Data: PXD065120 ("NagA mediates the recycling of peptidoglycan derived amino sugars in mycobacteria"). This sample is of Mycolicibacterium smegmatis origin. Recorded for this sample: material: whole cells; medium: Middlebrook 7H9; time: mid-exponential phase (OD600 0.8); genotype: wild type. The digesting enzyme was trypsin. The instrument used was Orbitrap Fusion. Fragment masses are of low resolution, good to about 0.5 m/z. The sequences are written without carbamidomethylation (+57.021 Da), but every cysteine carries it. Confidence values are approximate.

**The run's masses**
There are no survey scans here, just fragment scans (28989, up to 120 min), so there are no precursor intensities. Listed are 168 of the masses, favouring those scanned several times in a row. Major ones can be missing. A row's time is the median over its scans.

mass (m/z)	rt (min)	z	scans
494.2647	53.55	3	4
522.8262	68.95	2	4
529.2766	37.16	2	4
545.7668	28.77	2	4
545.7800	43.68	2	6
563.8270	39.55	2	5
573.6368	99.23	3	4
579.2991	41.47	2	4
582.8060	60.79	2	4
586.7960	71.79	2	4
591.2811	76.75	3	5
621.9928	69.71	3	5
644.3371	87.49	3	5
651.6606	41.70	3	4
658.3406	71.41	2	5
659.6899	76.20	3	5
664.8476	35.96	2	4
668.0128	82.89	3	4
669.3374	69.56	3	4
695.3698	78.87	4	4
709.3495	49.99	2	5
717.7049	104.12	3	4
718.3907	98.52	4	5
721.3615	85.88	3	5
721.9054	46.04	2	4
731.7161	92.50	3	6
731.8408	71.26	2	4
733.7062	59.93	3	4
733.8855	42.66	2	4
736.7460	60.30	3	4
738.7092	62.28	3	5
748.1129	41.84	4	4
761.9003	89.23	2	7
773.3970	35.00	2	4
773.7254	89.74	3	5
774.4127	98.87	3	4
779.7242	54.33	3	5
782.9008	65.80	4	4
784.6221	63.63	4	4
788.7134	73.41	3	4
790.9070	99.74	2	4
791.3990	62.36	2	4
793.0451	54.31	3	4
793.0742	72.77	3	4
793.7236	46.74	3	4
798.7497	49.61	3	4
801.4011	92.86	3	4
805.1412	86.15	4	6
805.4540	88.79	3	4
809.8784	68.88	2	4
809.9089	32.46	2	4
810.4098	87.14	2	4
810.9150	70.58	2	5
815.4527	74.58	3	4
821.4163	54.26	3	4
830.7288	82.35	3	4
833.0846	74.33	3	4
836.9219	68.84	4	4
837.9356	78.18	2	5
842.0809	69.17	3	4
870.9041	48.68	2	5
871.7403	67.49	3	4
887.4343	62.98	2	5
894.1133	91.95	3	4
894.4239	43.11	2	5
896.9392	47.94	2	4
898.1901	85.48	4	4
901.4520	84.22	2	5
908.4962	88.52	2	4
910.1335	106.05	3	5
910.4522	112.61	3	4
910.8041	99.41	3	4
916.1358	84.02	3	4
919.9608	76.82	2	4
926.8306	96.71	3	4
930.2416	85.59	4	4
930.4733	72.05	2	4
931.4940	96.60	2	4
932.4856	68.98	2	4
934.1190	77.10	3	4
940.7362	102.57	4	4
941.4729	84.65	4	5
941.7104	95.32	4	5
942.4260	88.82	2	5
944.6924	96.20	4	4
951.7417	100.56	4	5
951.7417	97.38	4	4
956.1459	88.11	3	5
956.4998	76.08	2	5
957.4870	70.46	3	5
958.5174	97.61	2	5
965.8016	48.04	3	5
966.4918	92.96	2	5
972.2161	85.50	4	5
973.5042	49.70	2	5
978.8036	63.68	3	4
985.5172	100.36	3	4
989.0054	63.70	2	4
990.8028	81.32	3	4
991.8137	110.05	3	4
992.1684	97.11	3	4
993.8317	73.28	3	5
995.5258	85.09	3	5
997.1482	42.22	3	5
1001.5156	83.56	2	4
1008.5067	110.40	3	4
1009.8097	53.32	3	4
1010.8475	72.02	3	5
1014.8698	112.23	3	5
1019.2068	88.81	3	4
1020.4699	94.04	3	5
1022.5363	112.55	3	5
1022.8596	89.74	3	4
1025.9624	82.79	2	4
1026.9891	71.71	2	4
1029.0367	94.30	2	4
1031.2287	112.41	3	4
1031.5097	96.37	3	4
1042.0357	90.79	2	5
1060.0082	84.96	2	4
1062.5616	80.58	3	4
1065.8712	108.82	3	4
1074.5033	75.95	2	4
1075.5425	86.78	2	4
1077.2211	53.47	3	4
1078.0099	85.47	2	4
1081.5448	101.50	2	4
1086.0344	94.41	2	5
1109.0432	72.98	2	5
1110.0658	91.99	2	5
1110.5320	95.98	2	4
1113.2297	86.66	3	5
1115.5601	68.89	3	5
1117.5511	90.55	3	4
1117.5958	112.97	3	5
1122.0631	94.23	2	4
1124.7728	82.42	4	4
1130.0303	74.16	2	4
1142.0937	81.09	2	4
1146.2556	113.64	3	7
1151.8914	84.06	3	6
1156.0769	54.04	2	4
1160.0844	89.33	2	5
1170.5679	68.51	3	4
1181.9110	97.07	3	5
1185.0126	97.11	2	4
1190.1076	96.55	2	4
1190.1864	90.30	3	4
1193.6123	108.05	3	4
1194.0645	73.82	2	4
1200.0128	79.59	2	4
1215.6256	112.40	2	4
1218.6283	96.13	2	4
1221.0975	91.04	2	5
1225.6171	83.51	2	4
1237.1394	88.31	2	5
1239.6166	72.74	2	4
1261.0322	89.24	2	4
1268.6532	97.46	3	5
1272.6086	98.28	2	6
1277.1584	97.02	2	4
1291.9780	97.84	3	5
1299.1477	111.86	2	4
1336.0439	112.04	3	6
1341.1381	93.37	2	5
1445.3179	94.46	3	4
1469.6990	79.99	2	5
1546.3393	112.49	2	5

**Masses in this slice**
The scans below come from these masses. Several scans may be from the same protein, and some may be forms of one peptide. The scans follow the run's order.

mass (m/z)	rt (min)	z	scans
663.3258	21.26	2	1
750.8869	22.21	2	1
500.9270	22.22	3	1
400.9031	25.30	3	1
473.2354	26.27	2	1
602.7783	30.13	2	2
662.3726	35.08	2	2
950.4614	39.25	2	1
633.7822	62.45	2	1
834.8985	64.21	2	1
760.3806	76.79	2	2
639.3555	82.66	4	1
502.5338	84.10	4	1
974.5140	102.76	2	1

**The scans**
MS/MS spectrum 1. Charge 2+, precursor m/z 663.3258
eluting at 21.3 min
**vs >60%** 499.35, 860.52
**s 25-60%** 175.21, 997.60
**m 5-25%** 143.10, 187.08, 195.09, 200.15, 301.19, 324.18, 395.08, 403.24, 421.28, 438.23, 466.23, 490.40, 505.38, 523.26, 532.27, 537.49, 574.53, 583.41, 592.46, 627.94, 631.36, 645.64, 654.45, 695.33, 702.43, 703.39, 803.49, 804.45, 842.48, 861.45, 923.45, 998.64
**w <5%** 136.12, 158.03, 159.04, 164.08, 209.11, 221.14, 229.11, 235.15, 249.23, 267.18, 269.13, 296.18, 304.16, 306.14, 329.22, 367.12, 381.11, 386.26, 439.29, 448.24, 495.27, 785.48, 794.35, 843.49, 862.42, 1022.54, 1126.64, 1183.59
First choice: AAGEHGTAVEVER - 99%
Source protein: N-carbamoyl-L-amino acid hydrolase (MSMEG_1180, A0QRN4)
Identified fragments: 175.21 is y1; 304.16 is y2; 403.24 is y3; 532.27 is y4; 631.36 is y5; 702.43 is y6; 803.49 is y7; 860.52 is y8; 997.60 is y9; 499.35 is y9++; 1126.64 is y10; 1183.59 is y11; 592.46 is y11++; 627.94 is y12++; 143.10 is b2; 200.15 is b3; 329.22 is b4; 466.23 is b5; 523.26 is b6; 695.33 is b8; 794.35 is b9; 923.45 is b10; 1022.54 is b11; 158.03 is y1-NH3; 386.26 is y3-NH3; 785.48 is y7-H2O; 842.48 is y8-H2O; 490.40 is y9-H2O++; 583.41 is y11-H2O++; 448.24 is b5-H2O; 505.38 is b6-H2O; 301.19 is a4; 438.23 is a5; 495.27 is a6; 654.45 is precursor-H2O++; 703.39 is y6 M+1; 804.45 is y7 M+1; 861.45 is y8 M+1; 998.64 is y9 M+1

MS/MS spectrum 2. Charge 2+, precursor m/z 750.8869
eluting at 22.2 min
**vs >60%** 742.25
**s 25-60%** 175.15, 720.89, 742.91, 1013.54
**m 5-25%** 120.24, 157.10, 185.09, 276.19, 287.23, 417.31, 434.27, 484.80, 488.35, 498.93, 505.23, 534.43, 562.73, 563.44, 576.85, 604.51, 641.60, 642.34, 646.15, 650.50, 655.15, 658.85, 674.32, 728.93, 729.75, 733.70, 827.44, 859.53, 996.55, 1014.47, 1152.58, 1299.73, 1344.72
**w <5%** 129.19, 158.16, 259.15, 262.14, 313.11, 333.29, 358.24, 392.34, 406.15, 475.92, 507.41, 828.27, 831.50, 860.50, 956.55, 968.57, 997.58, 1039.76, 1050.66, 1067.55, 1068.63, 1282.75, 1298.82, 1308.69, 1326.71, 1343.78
First choice: LAFRGEANHAGTTR - 99%
Source protein: N-carbamoyl-L-amino acid hydrolase (MSMEG_1180, A0QRN4)
Identified fragments: 175.15 is y1; 276.19 is y2; 434.27 is y4; 505.23 is y5; 642.34 is y6; 827.44 is y8; 956.55 is y9; 1013.54 is y10; 507.41 is y10++; 658.85 is y12++; 185.09 is b2; 488.35 is b4; 674.32 is b6; 859.53 is b8; 996.55 is b9; 1067.55 is b10; 534.43 is b10++; 562.73 is b11++; 1326.71 is b13; 259.15 is y2-NH3; 417.31 is y4-NH3; 1152.58 is y11-NH3; 1299.73 is y12-NH3; 1050.66 is b10-NH3; 604.51 is b12-H2O++; 1308.69 is b13-H2O; 831.50 is a8; 968.57 is a9; 157.10 is y1-H2O or a2; 742.25 is precursor-H2O++; 120.24 is imm F; 828.27 is y8 M+1; 860.50 is b8 M+1; 997.58 is b9 M+1; 1014.47 is y10 M+1; 1068.63 is b10 M+1

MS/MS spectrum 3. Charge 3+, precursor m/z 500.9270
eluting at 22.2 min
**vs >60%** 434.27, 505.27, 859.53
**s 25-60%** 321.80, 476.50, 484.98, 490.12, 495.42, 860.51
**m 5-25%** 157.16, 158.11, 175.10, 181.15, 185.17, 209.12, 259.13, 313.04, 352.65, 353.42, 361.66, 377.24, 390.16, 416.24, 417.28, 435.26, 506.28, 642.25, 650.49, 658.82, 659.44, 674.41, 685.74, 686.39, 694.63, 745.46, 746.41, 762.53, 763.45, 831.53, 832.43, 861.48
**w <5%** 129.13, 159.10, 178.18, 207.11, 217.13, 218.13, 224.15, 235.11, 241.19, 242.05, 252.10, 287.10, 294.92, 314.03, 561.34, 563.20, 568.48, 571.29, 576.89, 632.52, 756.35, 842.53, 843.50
Same neutral mass as scan 2, at another charge and at about the same time. Recurring here: scan 2's b2, b6, b8, y1, y4, y5, y6 and y12++.
First choice: LAFRGEANHAGTTR - 99%
Source protein: N-carbamoyl-L-amino acid hydrolase (MSMEG_1180, A0QRN4)
Identified fragments: 175.10 is y1; 377.24 is y3; 434.27 is y4; 505.27 is y5; 642.25 is y6; 321.80 is y6++; 756.35 is y7; 658.82 is y12++; 694.63 is y13++; 185.17 is b2; 674.41 is b6; 745.46 is b7; 859.53 is b8; 259.13 is y2-NH3; 416.24 is y4-H2O; 157.16 is a2 or y1-H2O; 435.26 is y4 M+1; 506.28 is y5 M+1; 860.51 is b8 M+1

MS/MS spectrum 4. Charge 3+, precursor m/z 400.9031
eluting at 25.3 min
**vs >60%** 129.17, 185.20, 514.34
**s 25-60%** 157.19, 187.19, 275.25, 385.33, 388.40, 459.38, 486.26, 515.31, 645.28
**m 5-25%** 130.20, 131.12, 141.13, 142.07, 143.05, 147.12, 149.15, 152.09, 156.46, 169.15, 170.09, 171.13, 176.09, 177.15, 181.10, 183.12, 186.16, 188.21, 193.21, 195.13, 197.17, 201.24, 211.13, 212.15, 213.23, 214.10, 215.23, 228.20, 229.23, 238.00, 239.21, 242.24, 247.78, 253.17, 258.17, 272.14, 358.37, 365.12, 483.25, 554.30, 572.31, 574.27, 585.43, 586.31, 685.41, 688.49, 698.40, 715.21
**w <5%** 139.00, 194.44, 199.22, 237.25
First choice: GEAVDAAKAIKK - 95%
Source protein: Large ribosomal subunit protein uL10 (rplJ, A0QS62)
Identified fragments: 147.12 is y1; 275.25 is y2; 388.40 is y3; 459.38 is y4; 572.31 is y11++; 187.19 is b2; 258.17 is b3; 272.14 is b6++; 129.17 is y1-H2O; 169.15 is b2-H2O

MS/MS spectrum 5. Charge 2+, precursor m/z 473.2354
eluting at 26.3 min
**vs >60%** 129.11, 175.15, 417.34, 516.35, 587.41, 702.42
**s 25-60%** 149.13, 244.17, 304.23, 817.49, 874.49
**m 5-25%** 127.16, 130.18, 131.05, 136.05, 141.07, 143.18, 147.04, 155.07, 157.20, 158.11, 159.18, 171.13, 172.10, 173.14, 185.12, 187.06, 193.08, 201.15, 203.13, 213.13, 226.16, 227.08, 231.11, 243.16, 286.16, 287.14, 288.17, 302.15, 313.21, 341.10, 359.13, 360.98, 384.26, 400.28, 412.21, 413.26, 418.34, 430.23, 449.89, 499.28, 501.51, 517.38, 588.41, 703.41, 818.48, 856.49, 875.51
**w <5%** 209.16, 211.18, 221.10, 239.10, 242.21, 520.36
First choice: AGDDAVLER - 99%
Source protein: N-carbamoyl-L-amino acid hydrolase (MSMEG_1180, A0QRN4)
Identified fragments: 175.15 is y1; 304.23 is y2; 417.34 is y3; 516.35 is y4; 587.41 is y5; 702.42 is y6; 817.49 is y7; 874.49 is y8; 129.11 is b2; 244.17 is b3; 359.13 is b4; 430.23 is b5; 157.20 is y1-H2O; 158.11 is y1-NH3; 286.16 is y2-H2O; 287.14 is y2-NH3; 499.28 is y4-NH3; 856.49 is y8-H2O; 226.16 is b3-H2O; 341.10 is b4-H2O; 412.21 is b5-H2O; 400.28 is y3-NH3 or y7-H2O++; 418.34 is y3 M+1; 517.38 is y4 M+1; 588.41 is y5 M+1; 703.41 is y6 M+1; 818.48 is y7 M+1; 875.51 is y8 M+1

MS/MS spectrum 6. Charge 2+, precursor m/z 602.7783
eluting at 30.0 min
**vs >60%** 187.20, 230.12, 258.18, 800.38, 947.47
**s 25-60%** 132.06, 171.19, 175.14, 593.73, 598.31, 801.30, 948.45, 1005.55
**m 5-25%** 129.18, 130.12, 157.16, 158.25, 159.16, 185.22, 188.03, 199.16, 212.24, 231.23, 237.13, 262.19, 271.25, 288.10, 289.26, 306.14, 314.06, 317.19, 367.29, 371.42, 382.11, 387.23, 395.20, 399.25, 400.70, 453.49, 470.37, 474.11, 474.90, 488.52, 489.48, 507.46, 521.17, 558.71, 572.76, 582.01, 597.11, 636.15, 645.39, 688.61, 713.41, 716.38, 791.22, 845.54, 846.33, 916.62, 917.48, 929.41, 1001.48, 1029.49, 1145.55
First choice: AWFSDQAHSR - 99%
Source protein: N-carbamoyl-L-amino acid hydrolase (MSMEG_1180, A0QRN4)
Identified fragments: 175.14 is y1; 262.19 is y2; 399.25 is y3; 470.37 is y4; 598.31 is y5; 713.41 is y6; 800.38 is y7; 400.70 is y7++; 947.47 is y8; 258.18 is b2; 157.16 is y1-H2O; 382.11 is y3-NH3; 929.41 is y8-H2O; 387.23 is b3-H2O; 230.12 is a2; 593.73 is precursor-H2O++; 159.16 is imm W; 801.30 is y7 M+1; 948.45 is y8 M+1

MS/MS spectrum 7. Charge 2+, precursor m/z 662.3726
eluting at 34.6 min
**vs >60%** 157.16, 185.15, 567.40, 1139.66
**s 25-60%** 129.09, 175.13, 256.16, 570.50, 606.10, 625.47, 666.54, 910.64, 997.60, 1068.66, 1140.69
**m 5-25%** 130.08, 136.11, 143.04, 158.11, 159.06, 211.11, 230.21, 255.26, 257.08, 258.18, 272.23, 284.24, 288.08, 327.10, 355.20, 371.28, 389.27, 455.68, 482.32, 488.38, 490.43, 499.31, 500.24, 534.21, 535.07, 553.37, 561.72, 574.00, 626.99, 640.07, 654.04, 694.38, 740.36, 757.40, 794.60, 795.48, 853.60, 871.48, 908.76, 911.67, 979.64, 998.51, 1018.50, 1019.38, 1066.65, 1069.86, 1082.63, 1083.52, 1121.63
First choice: AIAASGIDHTIVR - 99%
Source protein: NmrA-like protein (MSMEI_2293, I7FJ02)
Identified fragments: 175.13 is y1; 488.38 is y4; 625.47 is y5; 740.36 is y6; 853.60 is y7; 910.64 is y8; 997.60 is y9; 499.31 is y9++; 1068.66 is y10; 535.07 is y10++; 1139.66 is y11; 570.50 is y11++; 626.99 is y12++; 185.15 is b2; 256.16 is b3; 157.16 is a2 or y1-H2O; 1121.63 is y11-H2O or a12; 911.67 is y8 M+1; 998.51 is y9 M+1; 1140.69 is y11 M+1

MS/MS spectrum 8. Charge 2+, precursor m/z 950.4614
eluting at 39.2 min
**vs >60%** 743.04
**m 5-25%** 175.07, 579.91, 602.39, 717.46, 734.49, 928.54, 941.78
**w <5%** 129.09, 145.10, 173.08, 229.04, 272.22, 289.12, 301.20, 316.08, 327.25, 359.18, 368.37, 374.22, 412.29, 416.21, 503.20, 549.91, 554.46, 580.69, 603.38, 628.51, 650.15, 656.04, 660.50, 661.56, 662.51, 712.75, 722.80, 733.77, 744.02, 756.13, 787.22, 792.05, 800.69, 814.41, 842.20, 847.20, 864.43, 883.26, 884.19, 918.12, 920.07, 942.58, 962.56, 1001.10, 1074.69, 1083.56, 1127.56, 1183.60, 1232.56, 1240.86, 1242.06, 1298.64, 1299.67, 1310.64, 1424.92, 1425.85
First choice: TAGADPNDLGRDDTVLNR - 90%
Source protein: N-carbamoyl-L-amino acid hydrolase (MSMEG_1180, A0QRN4)
Identified fragments: 175.07 is y1; 602.39 is y5; 717.46 is y6; 579.91 is y10++; 743.04 is y13++; 864.43 is y16++; 301.20 is b4; 1183.60 is b12; 1298.64 is b13; 272.22 is y2-NH3; 941.78 is precursor-H2O++; 603.38 is y5 M+1; 1299.67 is b13 M+1

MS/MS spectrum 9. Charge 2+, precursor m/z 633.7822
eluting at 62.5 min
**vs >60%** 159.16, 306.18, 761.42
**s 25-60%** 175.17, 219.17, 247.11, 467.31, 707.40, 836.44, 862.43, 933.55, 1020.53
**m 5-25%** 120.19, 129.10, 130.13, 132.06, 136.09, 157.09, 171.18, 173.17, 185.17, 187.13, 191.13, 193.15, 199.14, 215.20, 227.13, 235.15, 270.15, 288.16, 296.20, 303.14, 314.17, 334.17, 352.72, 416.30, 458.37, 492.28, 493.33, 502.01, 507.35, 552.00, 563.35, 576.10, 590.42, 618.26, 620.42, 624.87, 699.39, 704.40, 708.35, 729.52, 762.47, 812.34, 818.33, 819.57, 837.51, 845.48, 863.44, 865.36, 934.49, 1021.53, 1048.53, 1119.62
First choice: FAWTGPDADMR - 99%
Source protein: N-carbamoyl-L-amino acid hydrolase (MSMEG_1180, A0QRN4)
Identified fragments: 175.17 is y1; 306.18 is y2; 492.28 is y4; 704.40 is y6; 352.72 is y6++; 761.42 is y7; 862.43 is y8; 1048.53 is y9; 1119.62 is y10; 219.17 is b2; 563.35 is b5; 157.09 is y1-H2O; 288.16 is y2-H2O; 590.42 is y5-NH3; 845.48 is y8-NH3; 191.13 is a2; 624.87 is precursor-H2O++; 159.16 is imm W; 493.33 is y4 M+1; 762.47 is y7 M+1; 863.44 is y8 M+1

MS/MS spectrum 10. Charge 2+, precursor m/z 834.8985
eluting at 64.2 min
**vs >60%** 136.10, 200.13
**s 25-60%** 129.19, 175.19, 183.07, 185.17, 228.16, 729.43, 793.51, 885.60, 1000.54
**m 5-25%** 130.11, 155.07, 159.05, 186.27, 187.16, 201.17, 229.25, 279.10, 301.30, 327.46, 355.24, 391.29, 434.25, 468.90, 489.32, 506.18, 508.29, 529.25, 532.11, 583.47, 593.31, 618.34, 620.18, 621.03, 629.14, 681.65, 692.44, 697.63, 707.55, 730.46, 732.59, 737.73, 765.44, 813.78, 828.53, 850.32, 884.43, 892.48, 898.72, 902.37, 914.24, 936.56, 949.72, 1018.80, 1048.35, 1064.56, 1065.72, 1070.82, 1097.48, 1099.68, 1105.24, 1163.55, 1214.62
First choice: NLYDVDGVTVAEAM(ox)R - 99%
Source protein: N-carbamoyl-L-amino acid hydrolase (MSMEG_1180, A0QRN4)
Identified fragments: 175.19 is y1; 593.31 is y5; 692.44 is y6; 793.51 is y7; 892.48 is y8; 1064.56 is y10; 1163.55 is y11; 228.16 is b2; 391.29 is b3; 506.18 is b4; 489.32 is b4-NH3; 200.13 is a2; 136.10 is imm Y

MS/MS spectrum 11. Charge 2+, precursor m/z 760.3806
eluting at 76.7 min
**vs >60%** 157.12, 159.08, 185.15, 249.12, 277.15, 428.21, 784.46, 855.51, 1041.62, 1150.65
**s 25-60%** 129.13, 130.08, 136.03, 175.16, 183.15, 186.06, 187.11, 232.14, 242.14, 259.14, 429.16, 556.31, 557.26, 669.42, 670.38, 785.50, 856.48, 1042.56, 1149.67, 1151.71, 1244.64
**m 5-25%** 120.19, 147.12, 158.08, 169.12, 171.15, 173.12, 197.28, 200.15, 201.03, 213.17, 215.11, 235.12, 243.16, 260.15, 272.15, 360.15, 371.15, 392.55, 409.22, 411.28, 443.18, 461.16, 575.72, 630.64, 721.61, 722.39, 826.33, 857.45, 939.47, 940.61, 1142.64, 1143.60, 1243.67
First choice: FETTWADLQPVGR - 99%
Source protein: N-carbamoyl-L-amino acid hydrolase (MSMEG_1180, A0QRN4)
Identified fragments: 175.16 is y1; 232.14 is y2; 428.21 is y4; 556.31 is y5; 669.42 is y6; 784.46 is y7; 855.51 is y8; 1041.62 is y9; 1142.64 is y10; 1243.67 is y11; 277.15 is b2; 157.12 is y1-H2O; 215.11 is y2-NH3; 411.28 is y4-NH3; 259.14 is b2-H2O; 360.15 is b3-H2O; 461.16 is b4-H2O; 249.12 is a2; 159.08 is imm W; 429.16 is y4 M+1; 670.38 is y6 M+1; 785.50 is y7 M+1; 856.48 is y8 M+1; 1042.56 is y9 M+1; 1143.60 is y10 M+1

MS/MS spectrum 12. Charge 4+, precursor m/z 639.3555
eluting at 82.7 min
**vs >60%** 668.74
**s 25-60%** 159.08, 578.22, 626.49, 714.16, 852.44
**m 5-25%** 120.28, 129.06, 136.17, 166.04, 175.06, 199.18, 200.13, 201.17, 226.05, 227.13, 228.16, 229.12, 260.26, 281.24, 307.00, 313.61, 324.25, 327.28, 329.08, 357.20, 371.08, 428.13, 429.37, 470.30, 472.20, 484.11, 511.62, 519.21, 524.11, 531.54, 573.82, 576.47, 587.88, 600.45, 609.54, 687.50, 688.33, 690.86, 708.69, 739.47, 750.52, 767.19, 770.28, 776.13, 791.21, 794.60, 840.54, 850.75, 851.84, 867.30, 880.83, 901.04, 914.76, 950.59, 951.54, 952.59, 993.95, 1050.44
First choice: DIWHSINRPNLIENILPTRPR - 99%
Source protein: Pantothenate kinase (coaA, A0R2V9)
Identified fragments: 175.06 is y1; 428.13 is y3; 626.49 is y5; 313.61 is y5++; 739.47 is y6; 767.19 is y13++; 668.74 is y17+++; 714.16 is y18+++; 776.13 is y19+++; 229.12 is b2; 851.84 is b14++; 201.17 is a2; 159.08 is imm W

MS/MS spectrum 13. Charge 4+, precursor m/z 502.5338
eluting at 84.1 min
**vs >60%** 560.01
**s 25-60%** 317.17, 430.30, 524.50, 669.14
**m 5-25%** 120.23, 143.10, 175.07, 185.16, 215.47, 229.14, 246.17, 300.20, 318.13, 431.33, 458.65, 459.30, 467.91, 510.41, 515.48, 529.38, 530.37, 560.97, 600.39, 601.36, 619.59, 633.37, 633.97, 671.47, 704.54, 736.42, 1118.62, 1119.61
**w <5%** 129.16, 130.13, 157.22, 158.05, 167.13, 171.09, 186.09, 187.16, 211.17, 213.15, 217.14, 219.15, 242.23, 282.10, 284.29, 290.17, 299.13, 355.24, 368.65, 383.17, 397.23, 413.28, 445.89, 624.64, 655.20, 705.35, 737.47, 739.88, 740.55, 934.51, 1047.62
First choice: LVDRHDPTLAFAAAVLAAR - 99%
Source protein: N-carbamoyl-L-amino acid hydrolase (MSMEG_1180, A0QRN4)
Identified fragments: 175.07 is y1; 246.17 is y2; 317.17 is y3; 430.30 is y4; 529.38 is y5; 600.39 is y6; 671.47 is y7; 213.15 is b2; 736.42 is b6; 368.65 is b6++; 934.51 is b8; 467.91 is b8++; 1047.62 is b9; 524.50 is b9++; 1118.62 is b10; 560.01 is b10++; 633.37 is b11++; 669.14 is b12++; 704.54 is b13++; 158.05 is y1-NH3; 229.14 is y2-NH3; 299.13 is y3-H2O; 413.28 is y4-NH3; 515.48 is b9-H2O++; 185.16 is a2; 120.23 is imm F; 431.33 is y4 M+1; 530.37 is y5 M+1; 601.36 is y6 M+1; 737.47 is b6 M+1

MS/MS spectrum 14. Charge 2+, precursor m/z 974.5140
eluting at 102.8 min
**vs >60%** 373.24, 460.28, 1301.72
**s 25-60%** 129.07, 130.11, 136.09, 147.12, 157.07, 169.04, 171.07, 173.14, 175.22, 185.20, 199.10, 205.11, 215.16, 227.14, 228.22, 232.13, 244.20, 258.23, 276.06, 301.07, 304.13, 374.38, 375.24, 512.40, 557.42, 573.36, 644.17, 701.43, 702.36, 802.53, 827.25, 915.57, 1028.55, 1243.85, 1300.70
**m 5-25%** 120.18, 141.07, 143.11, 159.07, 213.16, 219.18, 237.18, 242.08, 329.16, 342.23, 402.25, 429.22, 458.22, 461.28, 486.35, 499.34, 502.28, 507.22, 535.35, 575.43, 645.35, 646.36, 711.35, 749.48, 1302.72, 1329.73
First choice: FGVACIGSQLLTGALSPEK - 99%
Source protein: N-carbamoyl-L-amino acid hydrolase (MSMEG_1180, A0QRN4)
Identified fragments: 147.12 is y1; 373.24 is y3; 460.28 is y4; 573.36 is y5; 701.43 is y7; 802.53 is y8; 915.57 is y9; 458.22 is y9++; 1028.55 is y10; 1243.85 is y12; 1300.70 is y13; 205.11 is b2; 304.13 is b3; 375.24 is b4; 535.35 is b5; 129.07 is y1-H2O; 258.23 is y2-H2O; 507.22 is a5; 276.06 is y2 or a3; 374.38 is y3 M+1; 461.28 is y4 M+1

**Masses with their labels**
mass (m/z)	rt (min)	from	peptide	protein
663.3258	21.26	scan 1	AAGEHGTAVEVER	N-carbamoyl-L-amino acid hydrolase (A0QRN4)
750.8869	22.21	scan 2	LAFRGEANHAGTTR	N-carbamoyl-L-amino acid hydrolase (A0QRN4)
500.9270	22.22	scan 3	LAFRGEANHAGTTR	N-carbamoyl-L-amino acid hydrolase (A0QRN4)
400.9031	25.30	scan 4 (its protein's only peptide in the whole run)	GEAVDAAKAIKK	rplJ (rests on one peptide)
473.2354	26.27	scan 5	AGDDAVLER	N-carbamoyl-L-amino acid hydrolase (A0QRN4)
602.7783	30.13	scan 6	AWFSDQAHSR	N-carbamoyl-L-amino acid hydrolase (A0QRN4)
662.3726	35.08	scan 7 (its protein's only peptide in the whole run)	AIAASGIDHTIVR	NmrA-like protein (I7FJ02) (rests on one peptide)
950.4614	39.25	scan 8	TAGADPNDLGRDDTVLNR	N-carbamoyl-L-amino acid hydrolase (A0QRN4)
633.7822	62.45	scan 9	FAWTGPDADMR	N-carbamoyl-L-amino acid hydrolase (A0QRN4)
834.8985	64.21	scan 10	NLYDVDGVTVAEAM(ox)R	N-carbamoyl-L-amino acid hydrolase (A0QRN4)
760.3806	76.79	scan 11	FETTWADLQPVGR	N-carbamoyl-L-amino acid hydrolase (A0QRN4)
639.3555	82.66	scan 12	DIWHSINRPNLIENILPTRPR	coaA
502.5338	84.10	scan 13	LVDRHDPTLAFAAAVLAAR	N-carbamoyl-L-amino acid hydrolase (A0QRN4)
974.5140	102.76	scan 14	FGVACIGSQLLTGALSPEK	N-carbamoyl-L-amino acid hydrolase (A0QRN4)

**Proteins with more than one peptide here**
- Scans 1, 2, 3, 5, 6, 8, 9, 10, 11, 13 and 14: 10 peptides of N-carbamoyl-L-amino acid hydrolase (MSMEG_1180, A0QRN4). These scans cover residues 8-20, 30-50, 129-147, 150-182, 218-250, 287-295 and 307-319 of its 404 residues.